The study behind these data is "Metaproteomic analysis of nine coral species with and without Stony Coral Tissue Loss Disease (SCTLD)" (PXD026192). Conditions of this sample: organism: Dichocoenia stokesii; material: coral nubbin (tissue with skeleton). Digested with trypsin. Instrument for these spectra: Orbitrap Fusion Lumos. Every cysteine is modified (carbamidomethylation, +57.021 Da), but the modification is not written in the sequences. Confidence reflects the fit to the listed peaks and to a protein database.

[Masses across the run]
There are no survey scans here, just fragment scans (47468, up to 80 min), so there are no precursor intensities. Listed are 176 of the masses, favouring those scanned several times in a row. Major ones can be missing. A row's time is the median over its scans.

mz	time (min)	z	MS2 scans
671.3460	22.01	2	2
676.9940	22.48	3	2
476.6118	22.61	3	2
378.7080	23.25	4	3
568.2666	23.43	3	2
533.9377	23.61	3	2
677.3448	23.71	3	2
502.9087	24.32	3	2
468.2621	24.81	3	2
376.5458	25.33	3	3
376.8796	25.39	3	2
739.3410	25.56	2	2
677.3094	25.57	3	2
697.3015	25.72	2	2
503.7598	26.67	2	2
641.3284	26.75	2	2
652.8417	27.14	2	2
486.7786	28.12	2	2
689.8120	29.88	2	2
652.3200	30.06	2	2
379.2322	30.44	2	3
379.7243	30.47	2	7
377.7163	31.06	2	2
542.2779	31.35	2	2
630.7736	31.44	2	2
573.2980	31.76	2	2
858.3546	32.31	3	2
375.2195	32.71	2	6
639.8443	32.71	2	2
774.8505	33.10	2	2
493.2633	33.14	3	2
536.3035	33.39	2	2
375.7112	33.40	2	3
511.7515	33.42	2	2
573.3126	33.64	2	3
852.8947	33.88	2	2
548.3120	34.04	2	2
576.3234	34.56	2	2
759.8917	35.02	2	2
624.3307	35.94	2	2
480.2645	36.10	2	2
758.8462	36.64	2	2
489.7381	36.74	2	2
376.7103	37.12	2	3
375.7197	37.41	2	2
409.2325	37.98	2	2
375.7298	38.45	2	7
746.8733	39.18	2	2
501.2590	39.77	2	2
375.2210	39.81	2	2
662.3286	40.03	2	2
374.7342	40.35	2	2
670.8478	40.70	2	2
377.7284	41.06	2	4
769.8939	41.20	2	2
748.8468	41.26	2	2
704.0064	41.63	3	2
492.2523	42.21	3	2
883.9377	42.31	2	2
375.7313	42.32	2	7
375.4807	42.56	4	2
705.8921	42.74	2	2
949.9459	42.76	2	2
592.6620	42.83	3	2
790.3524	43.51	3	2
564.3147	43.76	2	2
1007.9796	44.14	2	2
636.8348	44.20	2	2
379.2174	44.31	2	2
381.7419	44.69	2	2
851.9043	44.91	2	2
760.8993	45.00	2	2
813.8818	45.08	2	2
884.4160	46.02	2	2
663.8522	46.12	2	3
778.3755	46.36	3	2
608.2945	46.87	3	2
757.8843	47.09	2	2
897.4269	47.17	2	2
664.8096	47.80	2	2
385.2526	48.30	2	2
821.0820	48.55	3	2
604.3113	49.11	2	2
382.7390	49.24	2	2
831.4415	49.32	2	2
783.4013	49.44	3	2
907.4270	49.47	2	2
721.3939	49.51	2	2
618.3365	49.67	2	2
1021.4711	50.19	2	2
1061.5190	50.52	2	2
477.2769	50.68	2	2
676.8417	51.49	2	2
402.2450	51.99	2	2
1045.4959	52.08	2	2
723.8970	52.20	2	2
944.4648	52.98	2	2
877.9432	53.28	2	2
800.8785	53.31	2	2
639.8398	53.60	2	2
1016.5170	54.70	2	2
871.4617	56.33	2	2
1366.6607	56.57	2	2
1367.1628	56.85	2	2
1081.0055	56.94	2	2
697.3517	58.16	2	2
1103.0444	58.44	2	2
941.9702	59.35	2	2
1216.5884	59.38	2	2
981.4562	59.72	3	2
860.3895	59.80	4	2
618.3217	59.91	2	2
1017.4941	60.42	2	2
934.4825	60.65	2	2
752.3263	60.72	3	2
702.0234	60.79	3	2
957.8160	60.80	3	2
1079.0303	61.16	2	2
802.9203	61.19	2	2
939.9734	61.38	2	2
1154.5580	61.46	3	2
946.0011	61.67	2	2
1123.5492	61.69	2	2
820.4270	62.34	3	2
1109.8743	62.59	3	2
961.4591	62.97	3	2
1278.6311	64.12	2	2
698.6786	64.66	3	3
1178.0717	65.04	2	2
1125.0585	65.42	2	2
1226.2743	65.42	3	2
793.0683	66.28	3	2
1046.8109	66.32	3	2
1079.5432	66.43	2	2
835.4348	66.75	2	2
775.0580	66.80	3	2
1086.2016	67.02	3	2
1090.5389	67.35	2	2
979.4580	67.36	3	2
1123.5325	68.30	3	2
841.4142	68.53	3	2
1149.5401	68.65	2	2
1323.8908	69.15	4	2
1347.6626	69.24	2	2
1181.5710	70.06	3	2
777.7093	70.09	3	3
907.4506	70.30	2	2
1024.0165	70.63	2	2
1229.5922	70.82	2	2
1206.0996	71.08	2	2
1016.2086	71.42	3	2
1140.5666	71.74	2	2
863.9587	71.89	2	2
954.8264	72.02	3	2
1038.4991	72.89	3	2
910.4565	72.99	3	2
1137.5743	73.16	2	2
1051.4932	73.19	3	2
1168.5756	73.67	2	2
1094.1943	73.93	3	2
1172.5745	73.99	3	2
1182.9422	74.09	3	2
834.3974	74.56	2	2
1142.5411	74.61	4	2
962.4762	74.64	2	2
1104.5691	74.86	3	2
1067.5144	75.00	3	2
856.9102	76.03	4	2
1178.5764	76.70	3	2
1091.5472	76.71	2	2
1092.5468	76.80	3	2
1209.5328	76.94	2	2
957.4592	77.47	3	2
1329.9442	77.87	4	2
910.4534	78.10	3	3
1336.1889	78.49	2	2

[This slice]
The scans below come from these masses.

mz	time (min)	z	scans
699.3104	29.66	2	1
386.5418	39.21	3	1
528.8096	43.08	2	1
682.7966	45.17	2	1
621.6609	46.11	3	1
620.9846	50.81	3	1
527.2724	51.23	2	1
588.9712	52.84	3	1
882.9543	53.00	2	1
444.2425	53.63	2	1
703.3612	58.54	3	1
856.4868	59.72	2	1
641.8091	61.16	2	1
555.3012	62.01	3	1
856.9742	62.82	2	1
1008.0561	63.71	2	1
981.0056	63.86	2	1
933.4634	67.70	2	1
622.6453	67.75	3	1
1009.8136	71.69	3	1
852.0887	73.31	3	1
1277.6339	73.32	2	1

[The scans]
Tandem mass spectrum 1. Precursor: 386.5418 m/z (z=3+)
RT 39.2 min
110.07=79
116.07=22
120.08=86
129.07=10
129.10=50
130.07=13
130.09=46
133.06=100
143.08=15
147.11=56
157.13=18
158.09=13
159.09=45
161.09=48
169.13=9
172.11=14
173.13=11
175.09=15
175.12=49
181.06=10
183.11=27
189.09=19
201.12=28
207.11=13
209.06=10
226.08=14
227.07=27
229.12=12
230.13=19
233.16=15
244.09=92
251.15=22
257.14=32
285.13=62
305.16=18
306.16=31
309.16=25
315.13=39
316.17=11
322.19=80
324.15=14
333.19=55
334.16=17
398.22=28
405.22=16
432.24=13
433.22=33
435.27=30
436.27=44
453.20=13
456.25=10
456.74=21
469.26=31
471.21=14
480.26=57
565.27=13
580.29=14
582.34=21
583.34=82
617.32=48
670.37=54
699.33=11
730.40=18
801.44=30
Fragment annotation:
m/z 110.07: H immonium
m/z 120.08: F immonium
m/z 129.10: y1-18
m/z 130.09: y1-17
m/z 147.11: y1
m/z 159.09: W immonium
m/z 201.12: a2
m/z 229.12: b2
m/z 309.16: y4^2+
m/z 315.13: int. DQA
m/z 316.17: y2-17
m/z 322.19: int. AIH
m/z 333.19: y2
m/z 398.22: int. IHF
m/z 456.74: y7-17^2+
m/z 469.26: int. AIHF
m/z 471.21: int. HFW
m/z 480.26: y3
m/z 617.32: y4
m/z 730.40: y5
m/z 801.44: y6
Top candidate: LDQAIHFWK (prob. 99%)

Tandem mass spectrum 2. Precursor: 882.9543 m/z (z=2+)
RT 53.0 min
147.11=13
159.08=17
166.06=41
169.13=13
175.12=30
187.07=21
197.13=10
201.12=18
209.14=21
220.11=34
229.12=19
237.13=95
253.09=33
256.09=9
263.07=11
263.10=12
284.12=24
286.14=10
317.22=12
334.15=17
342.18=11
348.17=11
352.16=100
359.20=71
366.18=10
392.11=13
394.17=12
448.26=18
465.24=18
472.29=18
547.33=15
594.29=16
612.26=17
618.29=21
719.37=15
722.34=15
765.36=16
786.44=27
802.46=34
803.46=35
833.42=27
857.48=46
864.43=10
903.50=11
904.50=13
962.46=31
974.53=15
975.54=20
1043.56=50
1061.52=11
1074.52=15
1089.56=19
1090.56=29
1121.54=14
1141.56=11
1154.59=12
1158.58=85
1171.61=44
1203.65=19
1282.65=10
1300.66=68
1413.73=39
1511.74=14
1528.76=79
Fragment annotation:
m/z 159.08: int. AS
m/z 175.12: y1
m/z 201.12: int. DI-28
m/z 209.14: a2
m/z 229.12: int. DI
m/z 237.13: b2
m/z 253.09: int. HD
m/z 334.15: b3-18
m/z 342.18: y3-17
m/z 352.16: b3
m/z 359.20: y3
m/z 366.18: int. HDI
m/z 465.24: b4
m/z 472.29: y4
m/z 594.29: b5
m/z 722.34: b6
m/z 786.44: y7
m/z 833.42: y14^2+
m/z 857.48: y8
m/z 1043.56: y9
m/z 1154.59: y10-17
m/z 1171.61: y10
m/z 1282.65: y11-18
m/z 1300.66: y11
m/z 1413.73: y12
m/z 1511.74: y13-17
m/z 1528.76: y13
Top candidate: VHDIEQWASNLLPSR (prob. 99%)

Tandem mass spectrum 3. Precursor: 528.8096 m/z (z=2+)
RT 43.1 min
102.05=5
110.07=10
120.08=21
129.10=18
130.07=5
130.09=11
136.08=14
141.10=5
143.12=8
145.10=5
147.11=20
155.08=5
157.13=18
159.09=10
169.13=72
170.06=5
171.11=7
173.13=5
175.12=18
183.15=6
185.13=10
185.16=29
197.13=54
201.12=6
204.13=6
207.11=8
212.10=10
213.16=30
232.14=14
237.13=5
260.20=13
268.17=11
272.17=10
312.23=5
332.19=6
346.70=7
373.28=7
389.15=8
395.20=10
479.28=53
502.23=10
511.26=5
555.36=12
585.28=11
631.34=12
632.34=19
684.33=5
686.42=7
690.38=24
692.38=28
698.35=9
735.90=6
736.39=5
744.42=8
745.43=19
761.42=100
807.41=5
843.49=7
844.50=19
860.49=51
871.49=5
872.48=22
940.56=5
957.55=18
Fragment annotation:
m/z 102.05: E immonium
m/z 129.10: y1-18
m/z 130.09: y1-17
m/z 143.12: int. VA-28
m/z 147.11: y1
m/z 169.13: a2
m/z 171.11: int. VA
m/z 197.13: b2
m/z 260.20: y2
m/z 268.17: int. PVA
m/z 373.28: y3
m/z 389.15: int. AGME
m/z 479.28: y9^2+
m/z 684.33: b7
m/z 690.38: y6
m/z 761.42: y7
m/z 860.49: y8
m/z 957.55: y9
Top candidate: VPVAGMEILK (prob. 99%)

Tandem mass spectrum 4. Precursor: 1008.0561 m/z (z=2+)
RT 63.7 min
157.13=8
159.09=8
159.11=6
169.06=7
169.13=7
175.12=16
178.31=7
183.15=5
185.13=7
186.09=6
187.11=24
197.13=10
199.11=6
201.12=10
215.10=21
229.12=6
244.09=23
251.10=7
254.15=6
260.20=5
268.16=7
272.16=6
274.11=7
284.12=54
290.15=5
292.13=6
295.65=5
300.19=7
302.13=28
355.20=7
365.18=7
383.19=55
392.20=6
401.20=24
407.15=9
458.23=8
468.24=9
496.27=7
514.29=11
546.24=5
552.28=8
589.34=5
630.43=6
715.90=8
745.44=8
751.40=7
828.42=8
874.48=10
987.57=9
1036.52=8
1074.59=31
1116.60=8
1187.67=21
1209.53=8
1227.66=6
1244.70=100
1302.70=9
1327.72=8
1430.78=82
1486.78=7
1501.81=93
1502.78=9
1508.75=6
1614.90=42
Fragment annotation:
m/z 157.13: int. IA-28
m/z 159.09: W immonium
m/z 185.13: int. IA
m/z 187.11: a2
m/z 199.11: int. PT
m/z 201.12: int. LS
m/z 215.10: b2
m/z 260.20: y2
m/z 284.12: b3-18
m/z 300.19: int. SVI
m/z 302.13: b3
m/z 383.19: b4-18
m/z 401.20: b4
m/z 496.27: b5-18
m/z 514.29: b5
m/z 589.34: y5
m/z 715.90: y12^2+
m/z 745.44: y6
m/z 751.40: y13^2+
m/z 828.42: b8
m/z 874.48: y7
m/z 987.57: y8
m/z 1074.59: y9
m/z 1187.67: y10
m/z 1227.66: y11-17
m/z 1244.70: y11
m/z 1430.78: y12
m/z 1501.81: y13
m/z 1614.90: y14
Top candidate: DVSVIAWGLSLERPTMIK (prob. 99%)

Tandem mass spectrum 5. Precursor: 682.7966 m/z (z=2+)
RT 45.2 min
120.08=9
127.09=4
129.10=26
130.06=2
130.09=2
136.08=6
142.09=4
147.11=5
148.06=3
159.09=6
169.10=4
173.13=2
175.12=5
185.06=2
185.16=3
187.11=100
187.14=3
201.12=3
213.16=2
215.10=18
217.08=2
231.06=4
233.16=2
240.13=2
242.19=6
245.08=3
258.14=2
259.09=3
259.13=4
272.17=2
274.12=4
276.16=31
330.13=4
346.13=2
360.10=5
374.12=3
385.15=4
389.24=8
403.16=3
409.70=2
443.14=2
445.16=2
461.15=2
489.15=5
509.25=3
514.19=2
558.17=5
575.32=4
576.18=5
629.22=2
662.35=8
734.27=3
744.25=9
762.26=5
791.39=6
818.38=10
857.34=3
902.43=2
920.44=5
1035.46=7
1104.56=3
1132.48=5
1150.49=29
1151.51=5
Fragment annotation:
m/z 148.06: y1
m/z 159.09: W immonium
m/z 187.11: a2
m/z 215.10: b2
m/z 217.08: int. ES
m/z 231.06: int. DD
m/z 242.19: int. IK
m/z 245.08: int. DE
m/z 258.14: y2-18
m/z 259.09: int. EE
m/z 259.13: y2-17
m/z 274.12: int. SW
m/z 276.16: y2
m/z 330.13: b3
m/z 346.13: int. EES
m/z 360.10: int. DDE
m/z 374.12: int. DEE
m/z 385.15: int. ESW-18
m/z 389.24: y3
m/z 403.16: int. ESW
m/z 445.16: b4
m/z 461.15: int. DEES
m/z 489.15: int. DDEE
m/z 575.32: y4
m/z 662.35: y5
m/z 791.39: y6
m/z 902.43: y7-18
m/z 920.44: y7
m/z 1035.46: y8
m/z 1132.48: y9-18
m/z 1150.49: y9
Top candidate: DVDDEESWIKE (prob. 99%)

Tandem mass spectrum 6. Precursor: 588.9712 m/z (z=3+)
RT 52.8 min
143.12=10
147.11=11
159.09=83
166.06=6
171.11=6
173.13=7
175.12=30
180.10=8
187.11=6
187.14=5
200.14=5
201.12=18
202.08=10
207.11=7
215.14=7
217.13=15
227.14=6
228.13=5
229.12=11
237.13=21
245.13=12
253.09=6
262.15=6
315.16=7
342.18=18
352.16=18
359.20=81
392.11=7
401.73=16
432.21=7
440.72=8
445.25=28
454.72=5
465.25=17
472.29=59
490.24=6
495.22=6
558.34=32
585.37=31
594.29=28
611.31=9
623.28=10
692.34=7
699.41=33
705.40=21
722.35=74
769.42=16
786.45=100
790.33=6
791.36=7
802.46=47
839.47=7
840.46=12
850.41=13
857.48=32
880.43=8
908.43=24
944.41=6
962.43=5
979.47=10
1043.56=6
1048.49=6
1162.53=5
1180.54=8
The same neutral mass as scan 2, at another charge and at about the same time. Shared peaks include scan 2's b5, b6, y1, y3, y4, y7, y8 and y9.
Fragment annotation:
m/z 159.09: W immonium
m/z 175.12: y1
m/z 180.10: y3^2+
m/z 201.12: int. DI-28
m/z 202.08: int. SN
m/z 228.13: y4-17^2+
m/z 229.12: int. DI
m/z 237.13: b2
m/z 253.09: int. HD
m/z 262.15: y2
m/z 315.16: int. SNL
m/z 342.18: y3-17
m/z 352.16: b3
m/z 359.20: y3
m/z 454.72: b7^2+
m/z 465.25: b4
m/z 472.29: y4
m/z 490.24: b8^2+
m/z 495.22: int. HDIE
m/z 585.37: y5
m/z 594.29: b5
m/z 699.41: y6
m/z 722.35: b6
m/z 769.42: y7-17
m/z 786.45: y7
m/z 839.47: y8-18
m/z 840.46: y8-17
m/z 857.48: y8
m/z 880.43: a7
m/z 908.43: b7
m/z 962.43: b8-17
m/z 979.47: b8
m/z 1043.56: y9
m/z 1048.49: b9-18
m/z 1162.53: b10-18
m/z 1180.54: b10
Top candidate: VHDIEQWASNLLPSR (prob. 99%)

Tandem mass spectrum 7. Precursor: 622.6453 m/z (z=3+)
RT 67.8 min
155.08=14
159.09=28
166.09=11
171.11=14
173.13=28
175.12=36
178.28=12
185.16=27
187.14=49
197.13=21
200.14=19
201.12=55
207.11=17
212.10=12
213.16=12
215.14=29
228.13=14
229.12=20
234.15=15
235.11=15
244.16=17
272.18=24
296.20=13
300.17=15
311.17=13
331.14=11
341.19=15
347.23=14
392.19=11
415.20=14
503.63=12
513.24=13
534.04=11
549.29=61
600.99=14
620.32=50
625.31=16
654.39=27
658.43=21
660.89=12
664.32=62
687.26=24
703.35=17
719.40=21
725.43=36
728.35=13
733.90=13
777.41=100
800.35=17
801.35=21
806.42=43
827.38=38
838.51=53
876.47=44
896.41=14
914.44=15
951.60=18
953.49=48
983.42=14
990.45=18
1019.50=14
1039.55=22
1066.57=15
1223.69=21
Fragment annotation:
m/z 159.09: W immonium
m/z 175.12: y1
m/z 212.10: int. PGG
m/z 513.24: int. PGGVMA
m/z 549.29: y5
m/z 625.31: b6
m/z 664.32: y6
m/z 777.41: y7
m/z 827.38: b8
m/z 876.47: y8
m/z 990.45: b9
m/z 1039.55: y9
Top candidate: QWPGGVMAYVIDSSLSR (prob. 90%)

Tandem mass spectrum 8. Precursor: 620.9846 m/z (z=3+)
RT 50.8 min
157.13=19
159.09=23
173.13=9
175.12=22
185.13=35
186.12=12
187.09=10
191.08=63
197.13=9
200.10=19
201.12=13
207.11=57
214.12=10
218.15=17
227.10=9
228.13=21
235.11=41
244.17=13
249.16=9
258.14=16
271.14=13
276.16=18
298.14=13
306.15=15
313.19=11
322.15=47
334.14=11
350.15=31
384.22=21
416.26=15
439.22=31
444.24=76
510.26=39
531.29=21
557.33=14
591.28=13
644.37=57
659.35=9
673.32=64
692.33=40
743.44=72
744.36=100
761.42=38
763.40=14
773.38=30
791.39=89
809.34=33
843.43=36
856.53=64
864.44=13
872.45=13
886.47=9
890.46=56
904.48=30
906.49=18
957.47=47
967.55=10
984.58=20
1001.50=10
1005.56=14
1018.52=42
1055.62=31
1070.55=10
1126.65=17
Fragment annotation:
m/z 258.14: y2-18
m/z 276.16: y2
m/z 306.15: int. AYA
m/z 439.22: y3
m/z 510.26: y4
m/z 591.28: b5
m/z 673.32: y5
m/z 692.33: b6
m/z 744.36: y6
m/z 763.40: a7
m/z 773.38: b7-18
m/z 791.39: b7
m/z 843.43: y7
m/z 886.47: b8-18
m/z 904.48: b8
m/z 957.47: y8
m/z 1001.50: b9-17
m/z 1018.52: b9
m/z 1070.55: y9
Top candidate: KFDEATVLNVAYAYEK (prob. 99%)
Probably co-isolated: YWEGFLPEAK/2 at m/z 620.31, with y2 218.15, b2 350.15, y4 444.24, y5 557.33, y7 761.42, y8 890.46

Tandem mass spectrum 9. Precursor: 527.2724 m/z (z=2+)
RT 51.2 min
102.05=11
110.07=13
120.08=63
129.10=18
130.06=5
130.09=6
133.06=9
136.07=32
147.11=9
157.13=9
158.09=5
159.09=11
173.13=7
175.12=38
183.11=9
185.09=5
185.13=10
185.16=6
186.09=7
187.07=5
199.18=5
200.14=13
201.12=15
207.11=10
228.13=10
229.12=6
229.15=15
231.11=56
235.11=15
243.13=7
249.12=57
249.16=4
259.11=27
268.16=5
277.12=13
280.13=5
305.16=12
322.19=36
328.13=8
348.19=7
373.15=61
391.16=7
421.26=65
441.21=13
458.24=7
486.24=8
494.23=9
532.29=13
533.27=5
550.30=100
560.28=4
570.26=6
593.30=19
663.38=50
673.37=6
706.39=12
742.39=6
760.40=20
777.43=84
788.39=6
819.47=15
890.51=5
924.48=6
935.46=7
Fragment annotation:
m/z 102.05: a1
m/z 120.08: F immonium
m/z 158.09: y1-17
m/z 175.12: y1
m/z 200.14: int. NL-28
m/z 201.12: int. EV-28
m/z 228.13: int. NL
m/z 229.12: int. EV
m/z 243.13: int. LE
m/z 249.12: a2
m/z 259.11: b2-18
m/z 277.12: b2
m/z 305.16: y2-17
m/z 322.19: y2
m/z 373.15: b3-18
m/z 391.16: b3
m/z 421.26: y3
m/z 486.24: b4-18
m/z 532.29: y4-18
m/z 533.27: y4-17
m/z 550.30: y4
m/z 663.38: y5
m/z 760.40: y6-17
m/z 777.43: y6
Top candidate: EFNLEVFR (prob. 99%)

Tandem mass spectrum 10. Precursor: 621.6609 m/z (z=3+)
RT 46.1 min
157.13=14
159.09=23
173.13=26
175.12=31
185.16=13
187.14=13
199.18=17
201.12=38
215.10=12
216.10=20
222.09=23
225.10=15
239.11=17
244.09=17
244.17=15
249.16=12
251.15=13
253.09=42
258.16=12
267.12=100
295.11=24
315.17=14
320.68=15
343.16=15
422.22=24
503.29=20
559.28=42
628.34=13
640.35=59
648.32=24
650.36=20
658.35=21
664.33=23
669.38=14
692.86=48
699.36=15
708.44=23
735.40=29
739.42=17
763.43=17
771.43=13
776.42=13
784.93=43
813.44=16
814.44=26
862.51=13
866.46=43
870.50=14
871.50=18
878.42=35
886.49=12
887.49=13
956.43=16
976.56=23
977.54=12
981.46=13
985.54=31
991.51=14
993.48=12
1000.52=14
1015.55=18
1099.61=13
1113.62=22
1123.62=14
Fragment annotation:
m/z 267.12: a2
m/z 295.11: b2
m/z 320.68: y6-18^2+
m/z 343.16: int. VDQ
m/z 422.22: y4
m/z 559.28: y5
m/z 640.35: y6-18
m/z 658.35: y6
m/z 669.38: y12-17^2+
m/z 735.40: y13^2+
m/z 771.43: y7
m/z 776.42: y14-17^2+
m/z 784.93: y14^2+
m/z 866.46: y15^2+
m/z 870.50: y8
m/z 985.54: y9
m/z 993.48: b8
m/z 1113.62: y10
Top candidate: MYVDQLKDVLVHSTSK (prob. 99%)
Probably co-isolated: APIRPDIVNFVHTNLR/3 at m/z 621.35, with y1 175.12, y4 503.29, b6 650.36, y6 739.42, b8 862.51, y7 886.49, b9 976.56, b10 1123.62

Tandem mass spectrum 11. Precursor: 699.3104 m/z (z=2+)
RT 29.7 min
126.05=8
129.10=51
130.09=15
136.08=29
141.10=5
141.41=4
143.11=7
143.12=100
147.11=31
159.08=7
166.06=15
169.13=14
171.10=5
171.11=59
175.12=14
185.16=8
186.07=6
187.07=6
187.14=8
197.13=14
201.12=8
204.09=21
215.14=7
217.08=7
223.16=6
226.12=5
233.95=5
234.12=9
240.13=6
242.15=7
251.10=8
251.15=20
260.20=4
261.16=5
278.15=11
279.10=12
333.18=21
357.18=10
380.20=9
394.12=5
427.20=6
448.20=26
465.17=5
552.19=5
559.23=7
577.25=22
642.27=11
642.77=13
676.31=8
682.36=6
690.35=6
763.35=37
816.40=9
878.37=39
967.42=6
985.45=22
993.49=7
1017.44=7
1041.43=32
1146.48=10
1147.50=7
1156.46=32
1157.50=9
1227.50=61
Fragment annotation:
m/z 129.10: y1-18
m/z 130.09: y1-17
m/z 136.08: Y immonium
m/z 143.12: a2
m/z 147.11: y1
m/z 159.08: int. AD-28
m/z 171.11: b2
m/z 187.07: int. AD
m/z 242.15: b3
m/z 251.10: int. DY-28
m/z 279.10: int. DY
m/z 333.18: y3
m/z 357.18: b4
m/z 394.12: int. DYN[+0.9840]
m/z 448.20: y4
m/z 559.23: y5-18
m/z 577.25: y5
m/z 676.31: y6
m/z 763.35: y7
m/z 878.37: y8
m/z 1041.43: y9
m/z 1156.46: y10
m/z 1227.50: y11
Top candidate: AVADYN[+0.9840]SVEDGEK (prob. 99%)

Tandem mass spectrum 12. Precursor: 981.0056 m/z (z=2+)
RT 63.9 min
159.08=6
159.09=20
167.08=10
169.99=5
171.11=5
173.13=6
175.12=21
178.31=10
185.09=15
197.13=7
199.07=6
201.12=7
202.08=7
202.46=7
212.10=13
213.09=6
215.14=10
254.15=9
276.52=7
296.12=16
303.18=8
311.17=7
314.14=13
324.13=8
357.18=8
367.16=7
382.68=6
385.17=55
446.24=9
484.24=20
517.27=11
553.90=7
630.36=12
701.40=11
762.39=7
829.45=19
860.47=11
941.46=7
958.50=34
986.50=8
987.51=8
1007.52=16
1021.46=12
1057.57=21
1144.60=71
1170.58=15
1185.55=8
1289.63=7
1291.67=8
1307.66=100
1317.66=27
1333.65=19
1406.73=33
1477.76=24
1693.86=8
Fragment annotation:
m/z 167.08: int. PS-18
m/z 171.11: b2
m/z 175.12: y1
m/z 185.09: int. PS
m/z 296.12: int. PSE-18
m/z 314.14: int. PSE
m/z 357.18: int. VEQ
m/z 385.17: int. APSE
m/z 446.24: y4
m/z 484.24: b5
m/z 517.27: y5
m/z 630.36: y6
m/z 701.40: y7
m/z 829.45: y8
m/z 941.46: y9-17
m/z 958.50: y9
m/z 1057.57: y10
m/z 1144.60: y11
m/z 1307.66: y12
m/z 1406.73: y13
m/z 1477.76: y14
m/z 1693.86: y16
Top candidate: VAPSEAVYSVEQAIAAAER (prob. 99%)

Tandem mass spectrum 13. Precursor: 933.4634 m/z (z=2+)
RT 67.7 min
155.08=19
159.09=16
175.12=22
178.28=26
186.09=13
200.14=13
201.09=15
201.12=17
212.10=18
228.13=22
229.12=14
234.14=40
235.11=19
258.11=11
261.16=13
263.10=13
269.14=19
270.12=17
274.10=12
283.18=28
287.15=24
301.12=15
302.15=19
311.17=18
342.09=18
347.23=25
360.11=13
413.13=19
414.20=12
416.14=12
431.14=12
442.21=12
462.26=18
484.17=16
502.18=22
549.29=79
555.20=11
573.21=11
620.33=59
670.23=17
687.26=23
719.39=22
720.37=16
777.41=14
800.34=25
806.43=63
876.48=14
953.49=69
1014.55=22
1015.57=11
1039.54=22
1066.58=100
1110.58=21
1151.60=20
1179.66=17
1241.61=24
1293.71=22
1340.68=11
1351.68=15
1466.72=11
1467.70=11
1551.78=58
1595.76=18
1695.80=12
The same neutral mass as scan 7, in a different charge state and at about the same time. The peaks in common include scan 7's y1, y5, y7, y8 and y9.
Fragment annotation:
m/z 159.09: W immonium
m/z 175.12: y1
m/z 212.10: int. PGG
m/z 287.15: a2
m/z 302.15: int. VMA
m/z 311.17: int. PGGV
m/z 549.29: y5
m/z 777.41: y7
m/z 876.48: y8
m/z 1039.54: y9
m/z 1110.58: y10
m/z 1241.61: y11
m/z 1340.68: y12
m/z 1551.78: y15
Top candidate: QWPGGVMAYVIDSSLSR (prob. 99%)

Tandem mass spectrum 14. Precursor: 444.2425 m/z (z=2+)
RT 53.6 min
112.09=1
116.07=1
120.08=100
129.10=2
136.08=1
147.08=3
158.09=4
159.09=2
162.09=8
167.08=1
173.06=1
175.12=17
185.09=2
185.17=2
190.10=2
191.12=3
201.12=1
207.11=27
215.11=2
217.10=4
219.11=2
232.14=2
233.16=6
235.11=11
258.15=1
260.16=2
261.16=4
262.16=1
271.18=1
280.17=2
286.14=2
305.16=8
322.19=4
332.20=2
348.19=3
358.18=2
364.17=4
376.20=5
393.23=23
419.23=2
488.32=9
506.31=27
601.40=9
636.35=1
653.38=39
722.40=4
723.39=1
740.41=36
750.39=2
Fragment annotation:
m/z 112.09: R-17 immonium
m/z 120.08: F immonium
m/z 158.09: y1-17
m/z 175.12: y1
m/z 191.12: int. AF-28
m/z 207.11: a2
m/z 217.10: b2-18
m/z 219.11: int. AF
m/z 233.16: int. FL-28
m/z 235.11: b2
m/z 261.16: int. FL
m/z 305.16: y2-17
m/z 322.19: y2
m/z 332.20: int. FLA
m/z 348.19: int. SFL
m/z 364.17: b3-18
m/z 376.20: y3-17
m/z 393.23: y3
m/z 419.23: int. SFLA
m/z 506.31: y4
m/z 636.35: y5-17
m/z 653.38: y5
m/z 722.40: y6-18
m/z 740.41: y6
Top candidate: FSFLAFR (prob. 99%)

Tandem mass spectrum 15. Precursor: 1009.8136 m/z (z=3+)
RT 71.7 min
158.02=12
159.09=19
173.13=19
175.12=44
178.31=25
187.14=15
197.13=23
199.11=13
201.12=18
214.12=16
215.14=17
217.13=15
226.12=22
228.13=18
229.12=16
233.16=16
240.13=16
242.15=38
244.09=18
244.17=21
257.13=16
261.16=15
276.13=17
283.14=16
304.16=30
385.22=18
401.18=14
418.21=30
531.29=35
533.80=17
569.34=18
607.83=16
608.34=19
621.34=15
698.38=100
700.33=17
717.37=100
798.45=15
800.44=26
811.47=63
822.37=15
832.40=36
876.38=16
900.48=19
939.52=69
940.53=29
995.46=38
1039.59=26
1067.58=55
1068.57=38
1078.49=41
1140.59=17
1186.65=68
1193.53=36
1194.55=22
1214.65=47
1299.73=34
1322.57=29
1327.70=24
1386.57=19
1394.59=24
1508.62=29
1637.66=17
Fragment annotation:
m/z 159.09: W immonium
m/z 175.12: y1
m/z 228.13: int. LN
m/z 233.16: int. FI-28
m/z 242.15: int. LQ
m/z 244.09: int. QD
m/z 257.13: int. QQ
m/z 261.16: int. FI
m/z 276.13: int. QF
m/z 304.16: y2
m/z 385.22: b3
m/z 401.18: y3-17
m/z 418.21: y3
m/z 531.29: y4
m/z 569.34: b5
m/z 607.83: b10^2+
m/z 698.38: b6
m/z 700.33: y5-17
m/z 717.37: y5
m/z 811.47: b7
m/z 832.40: y6
m/z 939.52: b8
m/z 995.46: y7
m/z 1039.59: a9
m/z 1067.58: b9
m/z 1186.65: a10
m/z 1214.65: b10
Top candidate: LRDALELQQFIQDSEDMYDWLNER (prob. 99%)

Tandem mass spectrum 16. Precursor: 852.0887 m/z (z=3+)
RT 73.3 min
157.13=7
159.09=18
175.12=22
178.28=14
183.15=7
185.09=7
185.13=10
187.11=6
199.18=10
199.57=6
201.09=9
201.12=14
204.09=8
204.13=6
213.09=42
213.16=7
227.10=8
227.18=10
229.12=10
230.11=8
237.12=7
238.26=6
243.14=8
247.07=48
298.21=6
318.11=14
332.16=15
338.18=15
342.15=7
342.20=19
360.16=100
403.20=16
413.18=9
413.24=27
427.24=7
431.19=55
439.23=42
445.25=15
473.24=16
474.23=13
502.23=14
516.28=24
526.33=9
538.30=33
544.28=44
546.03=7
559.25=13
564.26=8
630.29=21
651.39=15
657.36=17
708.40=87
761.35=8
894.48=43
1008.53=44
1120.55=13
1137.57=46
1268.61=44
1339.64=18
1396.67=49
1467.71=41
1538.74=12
Fragment annotation:
m/z 157.13: int. IA-28
m/z 159.09: W immonium
m/z 175.12: y1
m/z 185.09: int. PD-28
m/z 185.13: int. IA
m/z 199.18: int. LI-28
m/z 201.12: int. VT
m/z 213.09: int. PD
m/z 213.16: int. LV
m/z 227.18: int. LI
m/z 229.12: int. DL
m/z 247.07: b2
m/z 298.21: int. LIA
m/z 332.16: a3
m/z 338.18: y2
m/z 342.15: b3-18
m/z 342.20: int. DLI
m/z 360.16: b3
m/z 413.24: int. DLIA
m/z 431.19: int. PDFA
m/z 439.23: y3
m/z 445.25: a4
m/z 473.24: b4
m/z 502.23: int. PDFAA
m/z 516.28: a5
m/z 538.30: y4
m/z 544.28: b5
m/z 559.25: int. PDFAAG
m/z 651.39: y5
m/z 657.36: b6
m/z 708.40: y6
m/z 894.48: y7
m/z 1008.53: y8
m/z 1120.55: y9-17
m/z 1137.57: y9
m/z 1268.61: y10
m/z 1339.64: y11
m/z 1396.67: y12
m/z 1467.71: y13
m/z 1538.74: y14
Top candidate: MDLIAIPDFAAGAMENWGLVTYR (prob. 99%)

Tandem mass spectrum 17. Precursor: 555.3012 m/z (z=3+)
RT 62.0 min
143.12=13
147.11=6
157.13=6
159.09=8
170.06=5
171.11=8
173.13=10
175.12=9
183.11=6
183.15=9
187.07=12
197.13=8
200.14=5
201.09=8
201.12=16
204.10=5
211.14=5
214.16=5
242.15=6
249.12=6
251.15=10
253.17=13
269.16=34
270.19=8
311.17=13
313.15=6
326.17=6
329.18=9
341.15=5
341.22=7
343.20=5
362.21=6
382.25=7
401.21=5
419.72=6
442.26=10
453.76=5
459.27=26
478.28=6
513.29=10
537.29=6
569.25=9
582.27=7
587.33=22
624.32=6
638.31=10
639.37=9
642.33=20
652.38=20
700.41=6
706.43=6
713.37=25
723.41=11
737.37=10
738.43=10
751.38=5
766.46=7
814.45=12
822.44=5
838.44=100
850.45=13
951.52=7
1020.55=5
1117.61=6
Fragment annotation:
m/z 143.12: int. LG-28
m/z 171.11: int. LG
m/z 175.12: b3-18^2+
m/z 183.15: int. PL-28
m/z 187.07: int. DA
m/z 201.09: int. AE
m/z 211.14: int. PL
m/z 251.15: y2-18
m/z 253.17: b2-17
m/z 269.16: y2
m/z 270.19: b2
m/z 362.21: b7^2+
m/z 382.25: y3
m/z 419.72: b8^2+
m/z 513.29: y4
m/z 569.25: int. PLGDAD
m/z 624.32: y5-18
m/z 642.33: y5
m/z 652.38: b6
m/z 713.37: y6
m/z 723.41: b7
m/z 838.44: b8
m/z 951.52: b9
Top candidate: LRPLGDADLAEMLHL (prob. 99%)

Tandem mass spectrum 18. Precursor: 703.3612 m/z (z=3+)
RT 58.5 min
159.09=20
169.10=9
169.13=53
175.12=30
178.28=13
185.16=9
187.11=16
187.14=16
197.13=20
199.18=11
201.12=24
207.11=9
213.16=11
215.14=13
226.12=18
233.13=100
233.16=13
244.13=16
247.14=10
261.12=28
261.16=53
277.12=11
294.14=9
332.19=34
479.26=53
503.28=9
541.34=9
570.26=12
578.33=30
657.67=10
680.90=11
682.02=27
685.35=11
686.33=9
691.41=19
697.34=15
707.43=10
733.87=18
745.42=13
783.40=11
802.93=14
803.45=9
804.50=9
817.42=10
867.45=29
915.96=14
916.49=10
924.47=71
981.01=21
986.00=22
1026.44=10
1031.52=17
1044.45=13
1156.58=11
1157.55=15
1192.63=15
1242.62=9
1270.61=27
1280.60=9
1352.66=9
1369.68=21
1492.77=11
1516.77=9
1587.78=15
Fragment annotation:
m/z 185.16: int. LV-28
m/z 187.14: int. TL-28
m/z 197.13: b2-64
m/z 213.16: int. LV
m/z 215.14: int. TL
m/z 233.13: a2
m/z 244.13: y2-17
m/z 247.14: int. VF
m/z 261.12: b2
m/z 261.16: y2
m/z 332.19: y3
m/z 479.26: y4
m/z 578.33: y5
m/z 680.90: y12^2+
m/z 682.02: precursor-64^3+
m/z 691.41: y6
m/z 697.34: precursor-18^3+
m/z 745.42: y13^2+
m/z 802.93: y14^2+
m/z 804.50: y7
m/z 867.45: y15^2+
m/z 924.47: b16^2+
m/z 981.01: y17^2+
Top candidate: M[+15.9949]LNEDELRDATLLVFANK (prob. 99%)

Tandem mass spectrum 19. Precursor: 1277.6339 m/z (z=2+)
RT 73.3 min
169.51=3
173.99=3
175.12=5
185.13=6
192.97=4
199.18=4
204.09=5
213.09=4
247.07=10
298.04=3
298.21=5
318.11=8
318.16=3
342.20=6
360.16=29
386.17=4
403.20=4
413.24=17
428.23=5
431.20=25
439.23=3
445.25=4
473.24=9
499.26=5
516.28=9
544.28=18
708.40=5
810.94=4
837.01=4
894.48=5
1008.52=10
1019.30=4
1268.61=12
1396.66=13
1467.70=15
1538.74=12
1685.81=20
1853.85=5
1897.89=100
Same neutral mass as scan 16, in a different charge state and at about the same time. Shared peaks include that scan's y3, y6, y7, y8, y10, y12, y13 and y14.
Fragment annotation:
m/z 175.12: y1
m/z 185.13: int. IA
m/z 213.09: int. PD
m/z 247.07: b2
m/z 298.21: int. LIA
m/z 342.20: int. DLI
m/z 360.16: b3
m/z 413.24: int. DLIA
m/z 439.23: y3
m/z 473.24: b4
m/z 516.28: a5
m/z 544.28: b5
m/z 708.40: y6
m/z 894.48: y7
m/z 1008.52: y8
m/z 1268.61: y10
m/z 1396.66: y12
m/z 1467.70: y13
m/z 1538.74: y14
m/z 1685.81: y15
m/z 1897.89: y17
Top candidate: MDLIAIPDFAAGAMENWGLVTYR (prob. 99%)

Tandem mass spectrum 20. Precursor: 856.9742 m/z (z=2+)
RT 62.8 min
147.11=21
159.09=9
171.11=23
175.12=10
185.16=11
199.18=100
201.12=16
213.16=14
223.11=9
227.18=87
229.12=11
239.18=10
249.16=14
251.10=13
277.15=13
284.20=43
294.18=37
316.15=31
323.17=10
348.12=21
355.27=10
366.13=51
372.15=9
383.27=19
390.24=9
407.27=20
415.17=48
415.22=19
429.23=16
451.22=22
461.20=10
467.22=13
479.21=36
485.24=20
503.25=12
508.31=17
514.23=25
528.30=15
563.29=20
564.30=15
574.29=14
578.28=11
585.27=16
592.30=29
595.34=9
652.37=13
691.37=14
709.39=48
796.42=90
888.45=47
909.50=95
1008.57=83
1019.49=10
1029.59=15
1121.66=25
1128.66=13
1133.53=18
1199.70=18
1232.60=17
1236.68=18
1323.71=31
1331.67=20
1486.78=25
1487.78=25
Fragment annotation:
m/z 147.11: y1
m/z 185.16: int. IV-28
m/z 199.18: a2
m/z 201.12: int. LS
m/z 213.16: int. IV
m/z 223.11: int. YS-28
m/z 227.18: b2
m/z 229.12: int. N[+0.9840]I
m/z 251.10: int. YS
m/z 277.15: y2-17
m/z 294.18: y2
m/z 316.15: int. SN[+0.9840]I
m/z 348.12: int. YSN[+0.9840]-18
m/z 366.13: int. YSN[+0.9840]
m/z 390.24: b3
m/z 407.27: y3
m/z 415.22: int. SN[+0.9840]IV
m/z 479.21: int. LYSN[+0.9840]
m/z 508.31: y4
m/z 564.30: a5
m/z 574.29: b5-18
m/z 592.30: b5
m/z 595.34: y5
m/z 652.37: y6
m/z 709.39: y7
m/z 796.42: y8
m/z 909.50: y9
m/z 1008.57: y10
m/z 1121.66: y11
m/z 1236.68: y12
m/z 1323.71: y13
m/z 1486.78: y14
m/z 1487.78: y14 M+1
Top candidate: ILYSN[+0.9840]IVLSGGSTLFK (prob. 99%)

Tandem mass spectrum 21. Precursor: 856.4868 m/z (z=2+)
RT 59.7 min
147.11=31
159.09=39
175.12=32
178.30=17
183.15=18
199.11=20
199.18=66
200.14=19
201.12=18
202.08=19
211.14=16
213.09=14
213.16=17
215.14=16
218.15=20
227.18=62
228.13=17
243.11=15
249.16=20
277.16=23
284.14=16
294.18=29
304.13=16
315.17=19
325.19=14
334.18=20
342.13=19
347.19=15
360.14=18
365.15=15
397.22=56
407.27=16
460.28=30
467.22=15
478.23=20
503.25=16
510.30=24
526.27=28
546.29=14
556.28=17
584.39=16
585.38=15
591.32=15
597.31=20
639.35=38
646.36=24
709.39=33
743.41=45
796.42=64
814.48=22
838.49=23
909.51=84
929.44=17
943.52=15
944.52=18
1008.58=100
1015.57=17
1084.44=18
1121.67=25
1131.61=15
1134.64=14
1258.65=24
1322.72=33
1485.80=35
Compared with scan 20, the neutral mass is about 0.97 Da lighter. Shared peaks include scan 20's y1, y2, y3, y7, y8, y9, y10 and y11. Moved by the same mass: that scan's b5 to 591.32, y13 to 1322.72, y14 to 1485.80.
Fragment annotation:
m/z 147.11: y1
m/z 199.18: a2
m/z 200.14: int. NI-28
m/z 201.12: int. LS
m/z 202.08: int. SN
m/z 213.16: int. IV
m/z 215.14: int. TL
m/z 227.18: b2
m/z 228.13: int. NI
m/z 277.16: y2-17
m/z 294.18: y2
m/z 315.17: int. SNI
m/z 365.15: int. YSN
m/z 407.27: y3
m/z 478.23: int. LYSN
m/z 591.32: b5
m/z 709.39: y7
m/z 743.41: y14^2+
m/z 796.42: y8
m/z 909.51: y9
m/z 1008.58: y10
m/z 1121.67: y11
m/z 1322.72: y13
m/z 1485.80: y14
Top candidate: ILYSNIVLSGGSTLFK (prob. 99%)

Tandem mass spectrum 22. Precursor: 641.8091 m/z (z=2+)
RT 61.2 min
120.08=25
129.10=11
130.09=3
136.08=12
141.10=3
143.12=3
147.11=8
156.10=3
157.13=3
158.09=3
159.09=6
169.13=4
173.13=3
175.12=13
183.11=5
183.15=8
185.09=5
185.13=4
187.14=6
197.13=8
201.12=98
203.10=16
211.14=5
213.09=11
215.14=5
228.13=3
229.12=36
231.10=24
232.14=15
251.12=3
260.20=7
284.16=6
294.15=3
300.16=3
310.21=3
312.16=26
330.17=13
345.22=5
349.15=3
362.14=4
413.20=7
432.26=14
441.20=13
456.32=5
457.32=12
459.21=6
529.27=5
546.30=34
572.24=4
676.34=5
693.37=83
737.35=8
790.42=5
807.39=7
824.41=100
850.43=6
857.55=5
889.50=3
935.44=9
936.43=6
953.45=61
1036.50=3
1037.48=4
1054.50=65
Fragment annotation:
m/z 120.08: F immonium
m/z 158.09: y1-17
m/z 175.12: y1
m/z 187.14: int. LT-28
m/z 197.13: int. LT-18
m/z 201.12: a2
m/z 203.10: int. TE-28
m/z 213.09: int. TE-18
m/z 215.14: int. LT
m/z 229.12: b2
m/z 231.10: int. TE
m/z 232.14: y2
m/z 312.16: b3-18
m/z 330.17: b3
m/z 345.22: y3
m/z 349.15: int. FNS
m/z 362.14: int. TEM
m/z 432.26: y4
m/z 441.20: b4-18
m/z 459.21: b4
m/z 529.27: y5-17
m/z 546.30: y5
m/z 572.24: b5-18
m/z 676.34: y6-17
m/z 693.37: y6
m/z 807.39: y7-17
m/z 824.41: y7
m/z 935.44: y8-18
m/z 936.43: y8-17
m/z 953.45: y8
m/z 1037.48: y9-17
m/z 1054.50: y9
Top candidate: DLTEMFNSLGR (prob. 99%)

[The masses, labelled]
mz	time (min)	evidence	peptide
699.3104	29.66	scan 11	AVADYN[+0.9840]SVEDGEK
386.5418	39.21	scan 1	LDQAIHFWK
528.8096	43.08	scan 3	VPVAGMEILK
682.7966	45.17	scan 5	DVDDEESWIKE
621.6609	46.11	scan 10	MYVDQLKDVLVHSTSK
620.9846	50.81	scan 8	KFDEATVLNVAYAYEK
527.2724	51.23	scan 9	EFNLEVFR
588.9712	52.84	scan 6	VHDIEQWASNLLPSR
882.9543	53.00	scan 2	VHDIEQWASNLLPSR
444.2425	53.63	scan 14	FSFLAFR
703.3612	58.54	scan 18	M[+15.9949]LNEDELRDATLLVFANK
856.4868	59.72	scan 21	ILYSNIVLSGGSTLFK
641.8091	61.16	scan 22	DLTEMFNSLGR
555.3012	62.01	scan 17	LRPLGDADLAEMLHL
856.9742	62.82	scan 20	ILYSN[+0.9840]IVLSGGSTLFK
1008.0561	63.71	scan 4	DVSVIAWGLSLERPTMIK
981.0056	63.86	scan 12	VAPSEAVYSVEQAIAAAER
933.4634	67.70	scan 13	QWPGGVMAYVIDSSLSR
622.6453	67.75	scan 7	QWPGGVMAYVIDSSLSR
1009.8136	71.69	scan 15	LRDALELQQFIQDSEDMYDWLNER
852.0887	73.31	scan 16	MDLIAIPDFAAGAMENWGLVTYR
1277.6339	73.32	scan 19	MDLIAIPDFAAGAMENWGLVTYR